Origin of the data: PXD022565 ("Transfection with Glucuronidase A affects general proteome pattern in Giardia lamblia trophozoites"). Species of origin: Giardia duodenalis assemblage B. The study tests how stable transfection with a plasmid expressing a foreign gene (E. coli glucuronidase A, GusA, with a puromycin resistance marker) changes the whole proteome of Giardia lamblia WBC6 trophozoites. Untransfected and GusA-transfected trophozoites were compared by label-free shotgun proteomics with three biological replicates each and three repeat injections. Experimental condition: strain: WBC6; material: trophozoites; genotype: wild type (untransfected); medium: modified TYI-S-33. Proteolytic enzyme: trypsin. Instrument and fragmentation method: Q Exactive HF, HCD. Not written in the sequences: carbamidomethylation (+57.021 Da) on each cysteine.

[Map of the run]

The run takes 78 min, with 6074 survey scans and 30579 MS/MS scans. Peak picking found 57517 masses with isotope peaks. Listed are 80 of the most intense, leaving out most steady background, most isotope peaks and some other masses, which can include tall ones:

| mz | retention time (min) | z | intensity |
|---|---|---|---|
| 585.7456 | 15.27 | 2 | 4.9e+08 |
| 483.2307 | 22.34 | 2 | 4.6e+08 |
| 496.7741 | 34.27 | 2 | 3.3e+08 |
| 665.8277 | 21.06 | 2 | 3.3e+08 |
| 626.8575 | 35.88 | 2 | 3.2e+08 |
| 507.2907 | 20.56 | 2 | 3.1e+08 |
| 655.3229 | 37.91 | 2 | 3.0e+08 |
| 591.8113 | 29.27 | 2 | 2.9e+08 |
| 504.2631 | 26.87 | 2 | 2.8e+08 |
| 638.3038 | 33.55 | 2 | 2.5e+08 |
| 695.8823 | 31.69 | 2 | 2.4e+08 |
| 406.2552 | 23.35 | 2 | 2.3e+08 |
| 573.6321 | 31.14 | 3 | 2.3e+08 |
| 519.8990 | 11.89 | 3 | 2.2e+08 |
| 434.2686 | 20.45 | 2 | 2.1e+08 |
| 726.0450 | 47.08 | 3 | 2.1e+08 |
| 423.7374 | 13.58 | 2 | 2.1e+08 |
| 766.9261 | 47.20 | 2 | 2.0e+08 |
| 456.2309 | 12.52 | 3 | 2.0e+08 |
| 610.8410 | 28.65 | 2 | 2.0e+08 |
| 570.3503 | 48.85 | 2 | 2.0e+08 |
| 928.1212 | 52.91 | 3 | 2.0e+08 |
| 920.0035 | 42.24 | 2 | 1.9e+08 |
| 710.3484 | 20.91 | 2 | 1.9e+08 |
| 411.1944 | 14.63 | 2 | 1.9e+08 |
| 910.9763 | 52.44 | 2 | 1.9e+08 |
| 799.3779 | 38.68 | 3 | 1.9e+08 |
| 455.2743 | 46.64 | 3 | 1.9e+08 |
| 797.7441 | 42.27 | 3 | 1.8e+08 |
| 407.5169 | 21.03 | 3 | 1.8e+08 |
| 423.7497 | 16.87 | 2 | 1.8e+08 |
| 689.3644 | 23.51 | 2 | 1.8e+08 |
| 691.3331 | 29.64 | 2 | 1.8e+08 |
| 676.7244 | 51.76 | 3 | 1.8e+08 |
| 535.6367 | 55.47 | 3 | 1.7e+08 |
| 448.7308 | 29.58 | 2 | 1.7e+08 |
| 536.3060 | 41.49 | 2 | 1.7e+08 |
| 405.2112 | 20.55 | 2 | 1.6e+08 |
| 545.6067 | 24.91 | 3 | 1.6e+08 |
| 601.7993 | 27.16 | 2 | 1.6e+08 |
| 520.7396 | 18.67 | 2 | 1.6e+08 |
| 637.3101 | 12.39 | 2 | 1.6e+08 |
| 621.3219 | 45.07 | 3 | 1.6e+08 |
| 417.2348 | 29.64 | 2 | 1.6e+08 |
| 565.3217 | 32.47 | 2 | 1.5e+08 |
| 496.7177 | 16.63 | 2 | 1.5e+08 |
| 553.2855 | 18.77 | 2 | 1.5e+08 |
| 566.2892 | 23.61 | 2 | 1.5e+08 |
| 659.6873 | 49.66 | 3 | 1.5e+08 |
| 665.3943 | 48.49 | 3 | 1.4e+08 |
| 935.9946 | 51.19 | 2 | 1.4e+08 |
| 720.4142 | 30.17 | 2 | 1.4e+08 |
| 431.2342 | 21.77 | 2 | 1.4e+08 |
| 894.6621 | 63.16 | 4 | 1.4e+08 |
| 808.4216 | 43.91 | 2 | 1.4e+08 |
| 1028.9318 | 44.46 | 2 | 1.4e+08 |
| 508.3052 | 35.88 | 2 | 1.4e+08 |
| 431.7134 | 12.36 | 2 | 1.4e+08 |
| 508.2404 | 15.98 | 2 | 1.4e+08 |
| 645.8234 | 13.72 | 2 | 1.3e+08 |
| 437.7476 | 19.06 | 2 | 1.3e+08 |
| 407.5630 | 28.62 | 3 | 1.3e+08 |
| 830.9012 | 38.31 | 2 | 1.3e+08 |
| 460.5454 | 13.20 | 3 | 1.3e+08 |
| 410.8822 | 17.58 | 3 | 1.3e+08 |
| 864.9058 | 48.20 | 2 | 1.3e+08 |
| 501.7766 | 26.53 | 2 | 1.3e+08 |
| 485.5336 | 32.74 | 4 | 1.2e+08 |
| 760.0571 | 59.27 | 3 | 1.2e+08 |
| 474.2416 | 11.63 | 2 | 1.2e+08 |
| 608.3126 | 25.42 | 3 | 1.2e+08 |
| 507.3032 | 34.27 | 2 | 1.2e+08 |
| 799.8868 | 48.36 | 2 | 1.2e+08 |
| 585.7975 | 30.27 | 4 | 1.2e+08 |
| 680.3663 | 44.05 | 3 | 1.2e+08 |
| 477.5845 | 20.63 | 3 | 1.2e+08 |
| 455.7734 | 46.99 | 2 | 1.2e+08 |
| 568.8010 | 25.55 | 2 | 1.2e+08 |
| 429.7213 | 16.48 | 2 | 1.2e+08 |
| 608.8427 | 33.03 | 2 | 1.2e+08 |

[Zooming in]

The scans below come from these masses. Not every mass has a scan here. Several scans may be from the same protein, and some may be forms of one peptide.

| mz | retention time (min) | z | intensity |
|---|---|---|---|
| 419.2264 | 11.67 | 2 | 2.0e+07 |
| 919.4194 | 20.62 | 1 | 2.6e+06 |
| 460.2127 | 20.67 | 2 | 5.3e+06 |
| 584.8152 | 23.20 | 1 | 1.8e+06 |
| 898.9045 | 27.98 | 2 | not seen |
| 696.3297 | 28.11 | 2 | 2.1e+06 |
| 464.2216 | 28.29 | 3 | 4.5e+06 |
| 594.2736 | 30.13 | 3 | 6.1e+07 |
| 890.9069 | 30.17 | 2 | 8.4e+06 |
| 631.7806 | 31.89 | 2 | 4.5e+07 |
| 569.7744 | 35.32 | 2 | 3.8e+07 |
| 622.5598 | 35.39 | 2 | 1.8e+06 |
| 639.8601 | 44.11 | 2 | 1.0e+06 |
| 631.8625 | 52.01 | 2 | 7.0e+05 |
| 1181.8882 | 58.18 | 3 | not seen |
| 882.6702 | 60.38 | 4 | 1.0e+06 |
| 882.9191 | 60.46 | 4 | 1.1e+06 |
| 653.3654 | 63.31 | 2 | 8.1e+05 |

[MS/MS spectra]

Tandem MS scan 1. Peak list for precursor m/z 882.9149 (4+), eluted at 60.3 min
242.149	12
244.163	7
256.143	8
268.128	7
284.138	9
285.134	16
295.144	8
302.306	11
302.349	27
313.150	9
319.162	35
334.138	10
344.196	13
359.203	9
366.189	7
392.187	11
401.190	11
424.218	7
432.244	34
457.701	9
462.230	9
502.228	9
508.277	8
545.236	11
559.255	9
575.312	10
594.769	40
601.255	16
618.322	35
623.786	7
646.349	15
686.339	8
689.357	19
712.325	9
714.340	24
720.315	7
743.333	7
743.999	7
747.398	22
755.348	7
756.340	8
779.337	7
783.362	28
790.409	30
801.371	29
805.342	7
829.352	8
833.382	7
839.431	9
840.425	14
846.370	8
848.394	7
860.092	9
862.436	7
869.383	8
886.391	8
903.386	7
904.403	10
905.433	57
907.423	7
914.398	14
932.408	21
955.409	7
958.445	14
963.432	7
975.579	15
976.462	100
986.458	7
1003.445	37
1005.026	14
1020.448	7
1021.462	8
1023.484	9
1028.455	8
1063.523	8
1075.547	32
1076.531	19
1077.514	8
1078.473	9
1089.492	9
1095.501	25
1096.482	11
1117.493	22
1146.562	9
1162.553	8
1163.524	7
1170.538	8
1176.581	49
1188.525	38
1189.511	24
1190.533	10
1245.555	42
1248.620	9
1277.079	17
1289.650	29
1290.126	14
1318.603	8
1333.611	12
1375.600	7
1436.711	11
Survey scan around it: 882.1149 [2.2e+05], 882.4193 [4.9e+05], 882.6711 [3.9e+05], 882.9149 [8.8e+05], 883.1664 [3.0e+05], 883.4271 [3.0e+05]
Interpreted peaks: b2+ 285.134; FF internal 295.144; PNT internal 313.150; y3+ 319.162; b3-H2O+ 366.189; b7-H2O++ 392.187; b7++ 401.190; y4+ 432.244; b8-H2O++ 457.701; b9++ 502.228; b10++ 559.255; b11++ 594.769; b5+ 601.255; y5+ 618.322; a6+ 686.339; y6+ 689.357; b6+ 714.340; b14-NH3++ 720.315; b15++ 779.337; b7-H2O+ 783.362; y7+ 790.409; b7+ 801.371; y32++++ 848.394; y8+ 905.433; b8-H2O+ 914.398; b8+ 932.408; y9-H2O+ 958.445; y9+ 976.462; b9+ 1003.445; y10+ 1075.547; a10+ 1089.492; b10+ 1117.493; y22++ 1170.538; y11+ 1176.581; b11+ 1188.525; b12+ 1245.555; y12+ 1289.650; y25-NH3++ 1290.126
Putative IDs:
#1 HFVGCLSMANAGPNTN(deam)GSQFFLTVADTAWLDGK selected as M+1, more likely than not, 75%
#2 HFVGCLSMANAGPN(deam)TNGSQFFLTVADTAWLDGK selected as M+1, less likely, 10%
#3 other, less likely, 15%

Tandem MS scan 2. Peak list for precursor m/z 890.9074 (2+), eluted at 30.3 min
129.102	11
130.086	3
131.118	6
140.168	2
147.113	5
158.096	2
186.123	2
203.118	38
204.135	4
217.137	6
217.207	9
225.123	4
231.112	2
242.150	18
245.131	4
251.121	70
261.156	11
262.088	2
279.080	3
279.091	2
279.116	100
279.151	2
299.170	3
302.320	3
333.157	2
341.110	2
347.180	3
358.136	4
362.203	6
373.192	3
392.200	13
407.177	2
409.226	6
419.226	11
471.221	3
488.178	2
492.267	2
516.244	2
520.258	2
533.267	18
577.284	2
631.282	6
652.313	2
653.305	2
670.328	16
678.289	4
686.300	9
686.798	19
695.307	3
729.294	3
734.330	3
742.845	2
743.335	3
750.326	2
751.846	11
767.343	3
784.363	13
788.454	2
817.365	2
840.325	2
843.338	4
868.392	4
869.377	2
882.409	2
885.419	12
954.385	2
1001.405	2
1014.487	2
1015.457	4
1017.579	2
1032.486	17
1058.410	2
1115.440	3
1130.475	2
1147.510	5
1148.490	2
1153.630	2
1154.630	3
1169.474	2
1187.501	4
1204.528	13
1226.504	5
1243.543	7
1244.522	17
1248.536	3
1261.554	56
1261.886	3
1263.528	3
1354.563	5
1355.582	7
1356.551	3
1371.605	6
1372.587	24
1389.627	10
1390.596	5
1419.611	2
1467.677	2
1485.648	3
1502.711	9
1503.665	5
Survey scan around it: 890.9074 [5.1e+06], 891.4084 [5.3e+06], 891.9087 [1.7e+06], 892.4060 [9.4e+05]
Interpreted peaks: y1-H2O+ 129.102; y1-NH3+ 130.086; y1+ 147.113; y2-H2O+ 186.123; y2+ 204.135; MI-CO internal 217.137; IQ internal 242.150; MI internal 245.131; a2+ 251.121; y3+ 261.156; b2+ 279.116; IQG internal 299.170; QGGD internal 358.136; y4+ 362.203; MIQ internal 373.192; b3+ 392.200; y5+ 419.226; a4+ 492.267; y6-NH3+ 516.244; b4+ 520.258; y6+ 533.267; b5+ 577.284; y13++ 631.282; y7-H2O+ 652.313; y7-NH3+ 653.305; y7+ 670.328; y14-H2O++ 686.300; y14-NH3++ 686.798; y14++ 695.307; y15-H2O++ 742.845; y15-NH3++ 743.335; y15++ 751.846; y8-NH3+ 767.343; y8+ 784.363; y16++ 817.365; y9-NH3+ 868.392; y9+ 885.419; y10-H2O+ 1014.487; y10-NH3+ 1015.457; y10+ 1032.486; y11-NH3+ 1130.475; y11+ 1147.510; y12-NH3+ 1187.501; y12+ 1204.528; y13-H2O+ 1243.543; y13-NH3+ 1244.522; b11+ 1248.536; y13+ 1261.554; y14-H2O+ 1371.605; y14-NH3+ 1372.587; y14+ 1389.627; b13+ 1419.611; y15-NH3+ 1485.648; y15+ 1502.711
Putative IDs:
#1 FMIQGGDFTNHNGTGGK, almost certain, 99%

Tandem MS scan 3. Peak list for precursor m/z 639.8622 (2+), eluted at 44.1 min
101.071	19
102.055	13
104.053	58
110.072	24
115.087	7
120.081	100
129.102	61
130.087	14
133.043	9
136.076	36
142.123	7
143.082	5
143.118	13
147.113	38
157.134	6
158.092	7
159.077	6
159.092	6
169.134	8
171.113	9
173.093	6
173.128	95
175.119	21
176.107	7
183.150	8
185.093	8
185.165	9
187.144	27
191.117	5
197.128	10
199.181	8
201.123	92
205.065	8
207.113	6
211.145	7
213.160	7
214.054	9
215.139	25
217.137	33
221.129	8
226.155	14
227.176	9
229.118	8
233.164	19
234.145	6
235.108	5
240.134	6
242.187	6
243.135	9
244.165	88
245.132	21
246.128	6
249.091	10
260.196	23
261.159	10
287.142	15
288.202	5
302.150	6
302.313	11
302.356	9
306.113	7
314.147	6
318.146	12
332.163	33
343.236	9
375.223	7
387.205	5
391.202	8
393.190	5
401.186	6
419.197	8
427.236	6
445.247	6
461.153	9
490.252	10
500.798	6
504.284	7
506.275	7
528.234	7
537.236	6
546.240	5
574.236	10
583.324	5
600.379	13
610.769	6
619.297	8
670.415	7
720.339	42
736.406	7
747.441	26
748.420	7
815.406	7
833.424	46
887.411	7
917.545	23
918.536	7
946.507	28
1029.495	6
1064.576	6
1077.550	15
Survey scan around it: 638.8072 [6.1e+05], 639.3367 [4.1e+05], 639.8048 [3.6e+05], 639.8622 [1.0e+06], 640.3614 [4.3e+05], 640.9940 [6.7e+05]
Interpreted peaks: M immonium 104.053; F immonium 120.081; y1-H2O+ 129.102; y1-NH3+ 130.087; y1+ 147.113; a2+ 187.144; b2-H2O+ 197.128; b2+ 215.139; y2-H2O+ 226.155; y2+ 244.165; TM(ox)G internal 306.113; M(ox)GL internal 318.146; y3+ 343.236; a4+ 391.202; b4-H2O+ 401.186; b4+ 419.197; y11++ 583.324; y7+ 747.441; y9+ 917.545; y10+ 1064.576
Putative IDs:
#1 ITM(ox)GLFGSIVPK, almost certain, 99%
Likely also present: SLMLLTEDDLK (2+), giving b2+ 201.123; y2+ 260.196; b3+ 332.163; y3+ 375.223; b4+ 445.247; y4+ 490.252; y5+ 619.297; y6+ 720.339; y7+ 833.424; y8+ 946.507; y9+ 1077.550

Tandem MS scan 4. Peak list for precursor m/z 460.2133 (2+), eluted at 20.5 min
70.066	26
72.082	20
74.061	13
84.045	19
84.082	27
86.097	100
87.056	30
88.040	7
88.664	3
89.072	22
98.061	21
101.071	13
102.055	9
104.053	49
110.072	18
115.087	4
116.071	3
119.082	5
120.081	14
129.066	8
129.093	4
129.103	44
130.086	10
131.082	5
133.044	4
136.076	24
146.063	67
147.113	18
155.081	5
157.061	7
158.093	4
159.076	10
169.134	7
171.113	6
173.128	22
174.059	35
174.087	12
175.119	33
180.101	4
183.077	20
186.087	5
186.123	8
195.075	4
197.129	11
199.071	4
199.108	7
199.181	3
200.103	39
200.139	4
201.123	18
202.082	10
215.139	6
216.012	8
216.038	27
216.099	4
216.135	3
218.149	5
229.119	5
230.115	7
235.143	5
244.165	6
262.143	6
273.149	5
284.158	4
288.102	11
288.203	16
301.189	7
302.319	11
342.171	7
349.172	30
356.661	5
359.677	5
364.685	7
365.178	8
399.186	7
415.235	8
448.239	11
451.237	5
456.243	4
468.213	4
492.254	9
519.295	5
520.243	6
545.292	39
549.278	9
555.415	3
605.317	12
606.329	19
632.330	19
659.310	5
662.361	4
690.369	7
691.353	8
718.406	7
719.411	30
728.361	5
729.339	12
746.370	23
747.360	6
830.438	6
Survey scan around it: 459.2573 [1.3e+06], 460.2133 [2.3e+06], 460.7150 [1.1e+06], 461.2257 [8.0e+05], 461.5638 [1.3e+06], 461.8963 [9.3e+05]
Interpreted peaks: P immonium 70.066; V immonium 72.082; K-NH3 immonium 84.082; N immonium 87.056; D immonium 88.040; M immonium 104.053; y1-H2O+ 129.103; y1-NH3+ 130.086; a1+ 146.063; y1+ 147.113; b1+ 174.059; y2+ 262.143; y5++ 273.149; b2+ 288.102; y3+ 349.172; y7-H2O++ 364.685; y7-NH3++ 365.178; PVSD internal 399.186; y4+ 448.239; y5+ 545.292; y6+ 632.330; y7-H2O+ 728.361; y7-NH3+ 729.339; y7+ 746.370
Putative IDs:
#1 (ac)-MNSPVSDK, almost certain, 99%

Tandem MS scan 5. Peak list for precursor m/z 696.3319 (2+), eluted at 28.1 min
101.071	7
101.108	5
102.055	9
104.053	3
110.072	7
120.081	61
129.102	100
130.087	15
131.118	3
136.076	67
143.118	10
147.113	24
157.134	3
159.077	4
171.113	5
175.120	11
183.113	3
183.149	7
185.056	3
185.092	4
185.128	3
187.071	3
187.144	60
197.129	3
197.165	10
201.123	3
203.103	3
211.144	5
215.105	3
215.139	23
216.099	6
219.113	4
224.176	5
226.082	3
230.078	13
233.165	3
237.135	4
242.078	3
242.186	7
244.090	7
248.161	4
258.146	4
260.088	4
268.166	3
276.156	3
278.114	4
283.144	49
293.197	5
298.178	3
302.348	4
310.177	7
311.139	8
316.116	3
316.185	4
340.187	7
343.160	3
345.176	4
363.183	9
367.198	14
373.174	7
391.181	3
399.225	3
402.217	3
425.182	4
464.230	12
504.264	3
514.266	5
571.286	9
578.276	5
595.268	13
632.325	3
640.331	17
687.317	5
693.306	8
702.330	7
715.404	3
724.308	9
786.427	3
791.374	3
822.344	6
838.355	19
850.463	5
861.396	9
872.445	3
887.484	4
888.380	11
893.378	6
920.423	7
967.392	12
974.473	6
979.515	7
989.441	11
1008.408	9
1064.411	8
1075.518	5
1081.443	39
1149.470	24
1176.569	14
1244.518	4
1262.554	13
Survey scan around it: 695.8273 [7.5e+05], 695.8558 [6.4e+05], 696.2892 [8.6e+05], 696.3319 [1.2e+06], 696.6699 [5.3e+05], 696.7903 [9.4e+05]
Interpreted peaks: a1+ 101.108; E immonium 102.055; M immonium 104.053; F immonium 120.081; y1-H2O+ 129.102; y1-NH3+ 130.087; Y immonium 136.076; y1+ 147.113; b2-H2O+ 224.176; b2+ 242.186; y2+ 310.177; y3+ 367.198; b3+ 402.217; GFGY internal 425.182; y4+ 514.266; y5+ 571.286; prec-NH3++ 687.317; y6+ 702.330; y9+ 989.441; y10+ 1149.470; y11+ 1262.554
Putative IDs:
#1 KLCTGEMGFGYK selected as M+1, almost certain, 99%

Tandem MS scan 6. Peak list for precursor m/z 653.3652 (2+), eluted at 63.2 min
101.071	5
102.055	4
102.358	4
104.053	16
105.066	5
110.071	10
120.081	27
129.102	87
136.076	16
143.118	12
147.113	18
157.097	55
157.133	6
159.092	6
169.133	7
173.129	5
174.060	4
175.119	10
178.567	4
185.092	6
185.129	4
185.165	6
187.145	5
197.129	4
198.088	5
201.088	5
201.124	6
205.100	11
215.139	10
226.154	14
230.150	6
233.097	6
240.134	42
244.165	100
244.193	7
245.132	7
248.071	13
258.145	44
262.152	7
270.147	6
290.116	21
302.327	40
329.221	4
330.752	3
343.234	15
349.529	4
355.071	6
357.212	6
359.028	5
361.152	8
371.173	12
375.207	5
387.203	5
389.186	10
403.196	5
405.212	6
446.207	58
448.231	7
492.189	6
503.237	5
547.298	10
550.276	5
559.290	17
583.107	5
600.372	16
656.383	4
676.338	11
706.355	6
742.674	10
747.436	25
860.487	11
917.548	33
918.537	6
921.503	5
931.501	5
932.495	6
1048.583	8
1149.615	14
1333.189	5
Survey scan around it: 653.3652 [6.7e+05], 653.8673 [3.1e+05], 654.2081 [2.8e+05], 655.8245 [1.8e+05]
Compared with scan 3, this peptide measures about 27.01 Da heavier. Shared peaks include that scan's y1+, y2+, y3+, y7+ and y9+. Moved by the same mass: that scan's b4+ to 446.207.
Interpreted peaks: M immonium 104.053; F immonium 120.081; a1+ 129.102; y1+ 147.113; b1+ 157.097; VP-CO internal 169.133; SI-CO internal 173.129; VP internal 197.129; SI internal 201.124; TM-CO internal 205.100; y2-H2O+ 226.154; a2+ 230.150; TM internal 233.097; b2-H2O+ 240.134; y2+ 244.165; b2+ 258.145; TMG internal 290.116; y3+ 343.234; GSIV internal 357.212; b3-H2O+ 371.173; b3+ 389.186; LFGS internal 405.212; b4+ 446.207; b5+ 559.290; y6+ 600.372; b6+ 706.355; y7+ 747.436; y9+ 917.548; y10+ 1048.583
Putative IDs:
#1 (carb)-ITMGLFGSIVPK, highly likely, 90%

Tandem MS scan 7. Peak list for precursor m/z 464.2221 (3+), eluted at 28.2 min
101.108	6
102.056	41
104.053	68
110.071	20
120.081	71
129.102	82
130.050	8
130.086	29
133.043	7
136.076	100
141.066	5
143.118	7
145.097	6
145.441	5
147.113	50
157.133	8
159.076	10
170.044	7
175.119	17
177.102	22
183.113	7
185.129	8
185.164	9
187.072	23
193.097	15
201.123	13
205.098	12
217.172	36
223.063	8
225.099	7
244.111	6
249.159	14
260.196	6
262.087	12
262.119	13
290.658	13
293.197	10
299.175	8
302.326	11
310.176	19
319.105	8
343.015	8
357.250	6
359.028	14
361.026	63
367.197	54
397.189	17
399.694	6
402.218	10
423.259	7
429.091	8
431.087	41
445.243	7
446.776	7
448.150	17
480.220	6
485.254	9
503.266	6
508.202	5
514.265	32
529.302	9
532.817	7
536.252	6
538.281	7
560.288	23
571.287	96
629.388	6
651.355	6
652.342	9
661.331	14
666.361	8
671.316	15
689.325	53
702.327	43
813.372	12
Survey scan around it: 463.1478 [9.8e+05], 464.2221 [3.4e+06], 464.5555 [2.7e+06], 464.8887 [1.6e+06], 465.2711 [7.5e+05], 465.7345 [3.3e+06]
Interpreted peaks: a1+ 101.108; E immonium 102.056; M immonium 104.053; F immonium 120.081; y1-H2O+ 129.102; y1-NH3+ 130.086; C(cam) immonium 133.043; Y immonium 136.076; TG-H2O internal 141.066; y1+ 147.113; TG internal 159.076; GF-CO internal 177.102; GE internal 187.072; b3-NH3++ 193.097; GF internal 205.098; CT internal 262.087; GFG internal 262.119; y2+ 310.176; CTG internal 319.105; y3+ 367.197; b3+ 402.218; CTGE internal 448.150; b4-H2O+ 485.254; b4+ 503.266; y4+ 514.265; b5+ 560.288; y5+ 571.287; a6+ 661.331; b6-H2O+ 671.316; b6+ 689.325; y6+ 702.327
Putative IDs:
#1 KLCTGEMGFGYK, almost certain, 99%

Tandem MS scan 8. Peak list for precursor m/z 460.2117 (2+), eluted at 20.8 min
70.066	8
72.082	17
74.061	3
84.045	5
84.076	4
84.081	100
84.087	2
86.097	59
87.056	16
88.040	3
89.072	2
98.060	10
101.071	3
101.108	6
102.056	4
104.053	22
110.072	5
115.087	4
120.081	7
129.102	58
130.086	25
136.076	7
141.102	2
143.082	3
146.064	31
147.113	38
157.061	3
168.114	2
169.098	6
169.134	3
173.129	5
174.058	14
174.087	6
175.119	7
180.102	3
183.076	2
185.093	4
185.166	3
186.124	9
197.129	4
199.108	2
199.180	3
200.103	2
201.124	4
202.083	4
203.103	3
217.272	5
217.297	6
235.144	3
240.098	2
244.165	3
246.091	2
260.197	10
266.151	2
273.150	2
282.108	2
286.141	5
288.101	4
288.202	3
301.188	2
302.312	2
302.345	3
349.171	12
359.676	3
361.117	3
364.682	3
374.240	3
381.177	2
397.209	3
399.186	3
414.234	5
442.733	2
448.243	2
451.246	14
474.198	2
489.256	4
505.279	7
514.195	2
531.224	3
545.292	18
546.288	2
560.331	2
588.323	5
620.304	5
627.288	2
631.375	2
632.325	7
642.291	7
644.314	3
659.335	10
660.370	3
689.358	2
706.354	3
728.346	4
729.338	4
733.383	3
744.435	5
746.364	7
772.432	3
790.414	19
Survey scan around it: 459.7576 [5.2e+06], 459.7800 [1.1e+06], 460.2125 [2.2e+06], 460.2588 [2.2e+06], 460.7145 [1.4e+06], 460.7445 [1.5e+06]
The same precursor as scan 4 and at about the same time. Recurring here: scan 4's b2+, y1+, y3+, y4+, y5+, y5++, y6+ and y7+.
Interpreted peaks: P immonium 70.066; V immonium 72.082; K-NH3 immonium 84.081; N immonium 87.056; D immonium 88.040; K immonium 101.108; M immonium 104.053; y1-H2O+ 129.102; y1-NH3+ 130.086; a1+ 146.064; y1+ 147.113; b1+ 174.058; y5++ 273.150; b2+ 288.101; y3+ 349.171; y7-H2O++ 364.682; PVSD internal 399.186; y4+ 448.243; y5+ 545.292; y6+ 632.325; y7-NH3+ 729.338; y7+ 746.364
Putative IDs:
#1 (ac)-MNSPVSDK, almost certain, 99%

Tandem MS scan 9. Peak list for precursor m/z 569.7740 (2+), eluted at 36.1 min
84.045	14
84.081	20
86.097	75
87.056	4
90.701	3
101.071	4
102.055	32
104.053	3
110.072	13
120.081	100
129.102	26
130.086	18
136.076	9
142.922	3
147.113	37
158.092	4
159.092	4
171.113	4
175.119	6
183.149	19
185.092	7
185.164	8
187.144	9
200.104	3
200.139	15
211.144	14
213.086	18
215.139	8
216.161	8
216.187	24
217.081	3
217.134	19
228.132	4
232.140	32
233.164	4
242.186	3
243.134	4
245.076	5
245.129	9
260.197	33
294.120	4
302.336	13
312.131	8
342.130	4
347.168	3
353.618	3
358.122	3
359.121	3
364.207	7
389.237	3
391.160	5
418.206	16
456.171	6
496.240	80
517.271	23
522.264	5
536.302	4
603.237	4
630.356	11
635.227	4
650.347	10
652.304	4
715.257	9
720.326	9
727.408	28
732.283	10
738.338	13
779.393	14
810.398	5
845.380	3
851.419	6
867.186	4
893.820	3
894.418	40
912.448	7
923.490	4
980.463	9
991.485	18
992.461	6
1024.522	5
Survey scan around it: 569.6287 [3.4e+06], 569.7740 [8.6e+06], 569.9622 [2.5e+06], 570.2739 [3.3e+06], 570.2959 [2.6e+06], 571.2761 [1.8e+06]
Interpreted peaks: E-H2O immonium 84.045; K-NH3 immonium 84.081; L/I immonium 86.097; N immonium 87.056; E immonium 102.055; F immonium 120.081; y1-H2O+ 129.102; y1-NH3+ 130.086; y1+ 147.113; PD-CO internal 185.092; PD internal 213.086; EI-CO internal 215.139; DE-CO internal 217.081; a2+ 217.134; y2-H2O+ 242.186; EI internal 243.134; DE internal 245.076; b2+ 245.129; y2+ 260.197; PDE internal 342.130; DEN internal 359.121; y3+ 389.237; ENF internal 391.160; PDEN internal 456.171; y8++ 496.240; y4+ 536.302; b5+ 603.237; y5+ 650.347; PDENFE internal 732.283; y6+ 779.393; y7+ 894.418; y8+ 991.485
Putative IDs:
#1 FPDENFEIK, almost certain, 99%

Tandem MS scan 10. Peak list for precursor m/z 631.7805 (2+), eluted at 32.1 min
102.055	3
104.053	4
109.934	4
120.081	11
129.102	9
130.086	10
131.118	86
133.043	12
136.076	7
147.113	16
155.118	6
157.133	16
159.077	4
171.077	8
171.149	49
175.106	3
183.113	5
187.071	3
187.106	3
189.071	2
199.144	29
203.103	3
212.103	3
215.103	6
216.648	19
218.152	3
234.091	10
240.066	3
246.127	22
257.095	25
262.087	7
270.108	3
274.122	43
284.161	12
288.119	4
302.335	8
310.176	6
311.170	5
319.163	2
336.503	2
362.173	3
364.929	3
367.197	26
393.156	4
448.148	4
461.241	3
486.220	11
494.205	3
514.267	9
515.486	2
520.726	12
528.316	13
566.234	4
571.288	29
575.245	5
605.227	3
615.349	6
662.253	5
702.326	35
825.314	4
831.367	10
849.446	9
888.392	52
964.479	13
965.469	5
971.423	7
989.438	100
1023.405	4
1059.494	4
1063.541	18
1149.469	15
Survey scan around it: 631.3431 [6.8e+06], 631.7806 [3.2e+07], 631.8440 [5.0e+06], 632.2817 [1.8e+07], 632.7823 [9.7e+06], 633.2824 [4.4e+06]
Relative to scan 7, the neutral mass is about 128.10 Da lighter. Shared peaks include scan 7's y1+, y2+, y3+, y4+, y5+ and y6+. Moved by the same mass: scan 7's b3+ to 274.122 (b2+ here).
Interpreted peaks: E immonium 102.055; M immonium 104.053; F immonium 120.081; y1-H2O+ 129.102; y1-NH3+ 130.086; C(cam) immonium 133.043; Y immonium 136.076; y1+ 147.113; TG internal 159.077; GE internal 187.071; MG internal 189.071; CT-CO internal 234.091; a2+ 246.127; CT internal 262.087; TGE-H2O internal 270.108; b2+ 274.122; TGE internal 288.119; y2+ 310.176; y3+ 367.197; MGFG internal 393.156; CTGE internal 448.148; y9-H2O++ 486.220; y4+ 514.267; y10-H2O++ 566.234; y5+ 571.288; y6+ 702.326; y7+ 831.367; y8+ 888.392; y9-H2O+ 971.423; y9+ 989.438; y10+ 1149.469
Putative IDs:
#1 LCTGEMGFGYK, almost certain, 99%

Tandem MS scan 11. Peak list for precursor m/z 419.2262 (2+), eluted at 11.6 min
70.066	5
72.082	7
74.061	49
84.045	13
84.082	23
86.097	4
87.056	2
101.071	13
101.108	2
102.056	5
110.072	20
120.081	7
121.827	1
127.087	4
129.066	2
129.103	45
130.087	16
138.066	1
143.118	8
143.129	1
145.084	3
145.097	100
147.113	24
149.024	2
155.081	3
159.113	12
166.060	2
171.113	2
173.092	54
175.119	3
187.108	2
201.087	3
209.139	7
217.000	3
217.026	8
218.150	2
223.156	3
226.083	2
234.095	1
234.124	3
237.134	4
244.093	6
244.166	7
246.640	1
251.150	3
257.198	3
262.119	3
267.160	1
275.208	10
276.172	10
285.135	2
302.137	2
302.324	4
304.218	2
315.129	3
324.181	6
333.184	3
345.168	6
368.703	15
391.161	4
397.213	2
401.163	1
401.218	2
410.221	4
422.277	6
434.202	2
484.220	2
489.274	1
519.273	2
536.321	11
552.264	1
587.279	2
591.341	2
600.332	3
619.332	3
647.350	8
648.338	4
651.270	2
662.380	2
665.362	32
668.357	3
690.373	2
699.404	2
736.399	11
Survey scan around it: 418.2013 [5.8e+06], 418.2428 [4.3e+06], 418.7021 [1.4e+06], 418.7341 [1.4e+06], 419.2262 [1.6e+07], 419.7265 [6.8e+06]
Interpreted peaks: a1+ 74.061; E-H2O immonium 84.045; K-NH3 immonium 84.082; N immonium 87.056; K immonium 101.108; E immonium 102.056; F immonium 120.081; y1-H2O+ 129.103; y1-NH3+ 130.087; a2+ 145.097; y1+ 147.113; b2-H2O+ 155.081; b2+ 173.092; AE internal 201.087; EN-H2O internal 226.083; NF-CO internal 234.124; EN internal 244.093; y2-H2O+ 257.198; NF internal 262.119; y2+ 275.208; FK internal 276.172; b3+ 302.137; AEN internal 315.129; y5-H2O++ 324.181; y5++ 333.184; y6++ 368.703; ENF internal 391.161; prec-H2O++ 410.221; y3+ 422.277; y4+ 536.321; y5-H2O+ 647.350; y5-NH3+ 648.338; y5+ 665.362; y6+ 736.399
Putative IDs:
#1 TAENFKK, almost certain, 99%

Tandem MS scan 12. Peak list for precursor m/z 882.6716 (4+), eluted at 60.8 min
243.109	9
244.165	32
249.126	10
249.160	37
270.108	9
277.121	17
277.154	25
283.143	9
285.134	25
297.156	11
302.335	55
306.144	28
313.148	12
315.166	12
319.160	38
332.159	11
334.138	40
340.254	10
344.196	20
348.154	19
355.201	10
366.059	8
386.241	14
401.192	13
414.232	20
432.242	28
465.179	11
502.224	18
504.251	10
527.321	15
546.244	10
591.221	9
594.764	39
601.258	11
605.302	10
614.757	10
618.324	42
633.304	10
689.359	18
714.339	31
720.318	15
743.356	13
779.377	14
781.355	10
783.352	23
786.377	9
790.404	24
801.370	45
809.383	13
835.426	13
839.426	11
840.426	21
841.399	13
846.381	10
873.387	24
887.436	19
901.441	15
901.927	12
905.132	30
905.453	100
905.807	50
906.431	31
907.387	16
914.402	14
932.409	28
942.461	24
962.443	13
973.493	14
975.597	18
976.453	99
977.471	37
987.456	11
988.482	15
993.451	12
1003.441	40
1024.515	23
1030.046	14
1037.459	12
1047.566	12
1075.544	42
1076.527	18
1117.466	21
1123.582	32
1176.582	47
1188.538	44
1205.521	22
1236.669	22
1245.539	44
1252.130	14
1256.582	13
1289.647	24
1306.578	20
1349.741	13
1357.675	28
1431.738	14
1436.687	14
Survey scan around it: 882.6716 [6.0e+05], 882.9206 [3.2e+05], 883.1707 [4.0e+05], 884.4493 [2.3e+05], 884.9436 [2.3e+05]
Interpreted peaks: NAG internal 243.109; b2+ 285.134; PNT internal 313.148; y3+ 319.160; b7++ 401.192; y4-H2O+ 414.232; y4+ 432.242; b9++ 502.224; b11++ 594.764; b5+ 601.258; b12-NH3++ 614.757; y5+ 618.324; y6+ 689.359; b6+ 714.339; b14-NH3++ 720.318; b7-H2O+ 783.352; y7+ 790.404; b7+ 801.370; y8-H2O+ 887.436; y8+ 905.453; b8-H2O+ 914.402; b8+ 932.409; b9+ 1003.441; b20-NH3++ 1037.459; y10+ 1075.544; y11+ 1176.582; b11+ 1188.538; b12+ 1245.539
Putative IDs:
#1 HFVGCLSMANAGPNTNGSQFFLTVADTAWLDGK selected as M+1, highly likely, 85%
#2 HFVGCLSMANAGPNTN(deam)GSQFFLTVADTAWLDGK, less likely, 10%

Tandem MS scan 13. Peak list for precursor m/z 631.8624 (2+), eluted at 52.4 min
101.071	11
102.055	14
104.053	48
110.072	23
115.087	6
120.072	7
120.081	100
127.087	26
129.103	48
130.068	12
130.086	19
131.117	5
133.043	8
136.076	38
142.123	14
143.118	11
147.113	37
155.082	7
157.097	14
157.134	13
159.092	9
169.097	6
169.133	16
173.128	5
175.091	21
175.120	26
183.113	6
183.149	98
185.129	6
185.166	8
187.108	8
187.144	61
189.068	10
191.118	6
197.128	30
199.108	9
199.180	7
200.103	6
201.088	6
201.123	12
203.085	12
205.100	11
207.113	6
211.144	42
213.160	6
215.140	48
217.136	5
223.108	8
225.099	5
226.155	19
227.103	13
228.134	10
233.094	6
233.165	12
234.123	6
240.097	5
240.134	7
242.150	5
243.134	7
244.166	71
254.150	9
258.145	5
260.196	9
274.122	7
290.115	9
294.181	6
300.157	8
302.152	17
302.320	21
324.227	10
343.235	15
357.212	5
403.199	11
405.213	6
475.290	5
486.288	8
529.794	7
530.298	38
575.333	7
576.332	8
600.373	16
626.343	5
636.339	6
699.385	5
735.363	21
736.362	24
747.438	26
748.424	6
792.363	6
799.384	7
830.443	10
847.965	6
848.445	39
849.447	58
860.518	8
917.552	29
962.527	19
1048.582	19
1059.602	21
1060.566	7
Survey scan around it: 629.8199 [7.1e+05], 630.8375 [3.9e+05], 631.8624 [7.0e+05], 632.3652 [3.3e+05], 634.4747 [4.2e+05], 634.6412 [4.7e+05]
Relative to scan 3, this peptide measures about 16.00 Da lighter. Recurring here: that scan's b2+, y1+, y2+, y3+, y7+ and y9+. Shifted by that mass: scan 3's b4+ to 403.199, y10+ to 1048.582.
Interpreted peaks: M immonium 104.053; F immonium 120.081; y1-H2O+ 129.103; y1-NH3+ 130.086; y1+ 147.113; a2+ 187.144; b2-H2O+ 197.128; b2+ 215.140; y2-H2O+ 226.155; GSI-H2O internal 240.134; y2+ 244.166; GSI internal 258.145; TMG internal 290.115; MGL internal 302.152; y3+ 343.235; GSIV internal 357.212; b4+ 403.199; LFGS internal 405.213; y6+ 600.373; y7+ 747.438; y8+ 860.518; y9+ 917.552; y10+ 1048.582
Putative IDs:
#1 ITMGLFGSIVPK, almost certain, 99%

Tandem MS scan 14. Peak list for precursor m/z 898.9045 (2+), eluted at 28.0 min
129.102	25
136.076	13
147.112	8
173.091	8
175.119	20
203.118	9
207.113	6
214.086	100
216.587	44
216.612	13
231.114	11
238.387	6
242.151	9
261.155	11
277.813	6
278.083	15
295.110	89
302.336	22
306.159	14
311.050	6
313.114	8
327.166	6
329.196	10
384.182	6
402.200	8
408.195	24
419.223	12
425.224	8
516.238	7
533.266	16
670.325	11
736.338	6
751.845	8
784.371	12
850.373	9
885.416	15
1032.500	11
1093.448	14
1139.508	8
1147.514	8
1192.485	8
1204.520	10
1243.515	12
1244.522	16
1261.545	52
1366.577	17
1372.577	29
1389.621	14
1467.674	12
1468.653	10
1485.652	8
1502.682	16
Compared with scan 2, the neutral mass is about 15.99 Da heavier. Shared peaks include that scan's y9+, y10+, y11+, y12+, y13+, y14+, y15+ and y15++. Shifted by that mass: that scan's b2+ to 295.110, b3+ to 408.195.
Interpreted peaks: y1-H2O+ 129.102; y1+ 147.112; b2-CH4SO+ 231.114; IQ internal 242.151; y3+ 261.155; b2+ 295.110; y8-NH3++ 384.182; y5-NH3+ 402.200; b3+ 408.195; y5+ 419.223; y6-NH3+ 516.238; y6+ 533.266; y7+ 670.325; y15++ 751.845; y8+ 784.371; y9+ 885.416; y10+ 1032.500; y11+ 1147.514; y12+ 1204.520; y13-NH3+ 1244.522; y13+ 1261.545; y14-NH3+ 1372.577; y14+ 1389.621; y15-NH3+ 1485.652; y15+ 1502.682
Putative IDs:
#1 FM(ox)IQGGDFTNHNGTGGK, almost certain, 99%

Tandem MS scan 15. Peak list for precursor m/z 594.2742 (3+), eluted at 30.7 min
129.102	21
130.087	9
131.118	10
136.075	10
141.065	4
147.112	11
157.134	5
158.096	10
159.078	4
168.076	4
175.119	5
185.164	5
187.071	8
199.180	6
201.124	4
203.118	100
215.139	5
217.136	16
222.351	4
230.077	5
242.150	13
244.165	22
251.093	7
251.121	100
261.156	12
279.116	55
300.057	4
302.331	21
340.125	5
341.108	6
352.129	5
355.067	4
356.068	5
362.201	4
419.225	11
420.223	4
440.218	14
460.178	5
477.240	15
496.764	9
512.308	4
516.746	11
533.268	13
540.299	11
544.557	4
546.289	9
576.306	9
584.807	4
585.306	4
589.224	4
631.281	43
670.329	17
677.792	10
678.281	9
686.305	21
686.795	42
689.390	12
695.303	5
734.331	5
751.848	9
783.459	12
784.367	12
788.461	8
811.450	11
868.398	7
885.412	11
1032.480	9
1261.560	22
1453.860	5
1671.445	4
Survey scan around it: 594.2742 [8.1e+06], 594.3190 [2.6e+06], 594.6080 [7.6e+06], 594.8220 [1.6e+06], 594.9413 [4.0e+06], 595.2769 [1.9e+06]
The same neutral mass as scan 2, in a different charge state and at about the same time. Shared peaks include that scan's y7+, y8+, y9+, y10+, y13+, y13++, y14++ and y15++.
Interpreted peaks: y1-H2O+ 129.102; y1-NH3+ 130.087; GT-H2O internal 141.065; y1+ 147.112; GT internal 159.078; GGD internal 230.077; IQ internal 242.150; a2+ 251.121; y3+ 261.156; b2+ 279.116; y4+ 362.201; y5+ 419.225; y10++ 516.746; y6+ 533.268; y13++ 631.281; y7+ 670.329; y14-H2O++ 686.305; y14-NH3++ 686.795; y14++ 695.303; y15++ 751.848; y8+ 784.367; y9-NH3+ 868.398; y9+ 885.412; y10+ 1032.480; y13+ 1261.560
Putative IDs:
#1 FMIQGGDFTNHNGTGGK, almost certain, 99%

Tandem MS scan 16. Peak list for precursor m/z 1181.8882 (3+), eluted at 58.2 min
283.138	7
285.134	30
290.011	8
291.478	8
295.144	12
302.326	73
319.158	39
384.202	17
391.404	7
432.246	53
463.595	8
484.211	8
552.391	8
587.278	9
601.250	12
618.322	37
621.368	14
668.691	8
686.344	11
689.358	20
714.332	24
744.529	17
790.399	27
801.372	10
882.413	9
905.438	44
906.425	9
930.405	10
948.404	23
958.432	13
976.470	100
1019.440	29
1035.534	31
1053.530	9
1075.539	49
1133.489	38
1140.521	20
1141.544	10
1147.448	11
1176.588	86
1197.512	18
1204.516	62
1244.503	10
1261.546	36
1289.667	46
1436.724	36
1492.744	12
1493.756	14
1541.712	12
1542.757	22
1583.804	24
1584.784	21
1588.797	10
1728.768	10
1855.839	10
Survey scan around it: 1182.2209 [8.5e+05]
Interpreted peaks: b2+ 285.134; FF internal 295.144; y3+ 319.158; b3+ 384.202; y4+ 432.246; PNTNG internal 484.211; b5+ 601.250; y5+ 618.322; a6+ 686.344; y6+ 689.358; b6+ 714.332; y7+ 790.399; b7+ 801.372; y8+ 905.438; b8-H2O+ 930.405; b8+ 948.404; y9+ 976.470; b9+ 1019.440; y10+ 1075.539; b10+ 1133.489; b11-CH4SO+ 1140.521; y21++ 1141.544; y11+ 1176.588; b11+ 1204.516; b12-NH3+ 1244.503; b12+ 1261.546; y12+ 1289.667; y13+ 1436.724; y14+ 1583.804
Putative IDs:
#1 HFVGCLSM(ox)ANAGPNTNGSQFFLTVADTAWLDGK selected as M+1, highly likely, 85%
#2 HFVGCLSM(ox)ANAGPNTN(deam)GSQFFLTVADTAWLDGK, less likely, 10%

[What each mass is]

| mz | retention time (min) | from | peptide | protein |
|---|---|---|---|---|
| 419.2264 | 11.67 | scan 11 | TAENFKK | Peptidyl-prolyl cis-trans isomerase (A0A132NXR4) |
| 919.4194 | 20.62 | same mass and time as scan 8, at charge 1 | (ac)-MNSPVSDK | Peptidyl-prolyl cis-trans isomerase (A0A132NXR4) |
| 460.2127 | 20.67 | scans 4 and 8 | (ac)-MNSPVSDK | Peptidyl-prolyl cis-trans isomerase (A0A132NXR4) |
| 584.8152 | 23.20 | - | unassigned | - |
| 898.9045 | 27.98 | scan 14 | FM(ox)IQGGDFTNHNGTGGK | Peptidyl-prolyl cis-trans isomerase (A0A132NXR4) |
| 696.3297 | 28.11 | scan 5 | KLCTGEMGFGYK selected as M+1 | Peptidyl-prolyl cis-trans isomerase (A0A132NXR4) |
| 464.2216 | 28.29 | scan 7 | KLCTGEMGFGYK | Peptidyl-prolyl cis-trans isomerase (A0A132NXR4) |
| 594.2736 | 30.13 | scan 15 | FMIQGGDFTNHNGTGGK | Peptidyl-prolyl cis-trans isomerase (A0A132NXR4) |
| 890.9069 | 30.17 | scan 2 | FMIQGGDFTNHNGTGGK | Peptidyl-prolyl cis-trans isomerase (A0A132NXR4) |
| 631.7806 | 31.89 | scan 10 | LCTGEMGFGYK | Peptidyl-prolyl cis-trans isomerase (A0A132NXR4) |
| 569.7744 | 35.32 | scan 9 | FPDENFEIK | Peptidyl-prolyl cis-trans isomerase (A0A132NXR4) |
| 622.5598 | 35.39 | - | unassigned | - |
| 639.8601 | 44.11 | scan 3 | ITM(ox)GLFGSIVPK | Peptidyl-prolyl cis-trans isomerase (A0A132NXR4) |
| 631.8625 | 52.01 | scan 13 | ITMGLFGSIVPK | Peptidyl-prolyl cis-trans isomerase (A0A132NXR4) |
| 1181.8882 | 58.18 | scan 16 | HFVGCLSM(ox)ANAGPNTNGSQFFLTVADTAWLDGK selected as M+1 | Peptidyl-prolyl cis-trans isomerase (A0A132NXR4) |
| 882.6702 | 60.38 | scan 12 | HFVGCLSMANAGPNTNGSQFFLTVADTAWLDGK selected as M+1 | Peptidyl-prolyl cis-trans isomerase (A0A132NXR4) |
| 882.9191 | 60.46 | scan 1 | HFVGCLSMANAGPNTN(deam)GSQFFLTVADTAWLDGK selected as M+1 (uncertain) | Peptidyl-prolyl cis-trans isomerase (A0A132NXR4) |
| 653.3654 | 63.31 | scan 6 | (carb)-ITMGLFGSIVPK | Peptidyl-prolyl cis-trans isomerase (A0A132NXR4) |

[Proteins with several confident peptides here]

- Scans 1, 2, 3, 4, 5, 6, 7, 8, 9, 10, 11, 12, 13, 14, 15 and 16: 8 peptides of Peptidyl-prolyl cis-trans isomerase (QR46_1148, A0A132NXR4). These scans cover residues 21-28, 43-72, 83-99 and 106-147 of its 188 residues.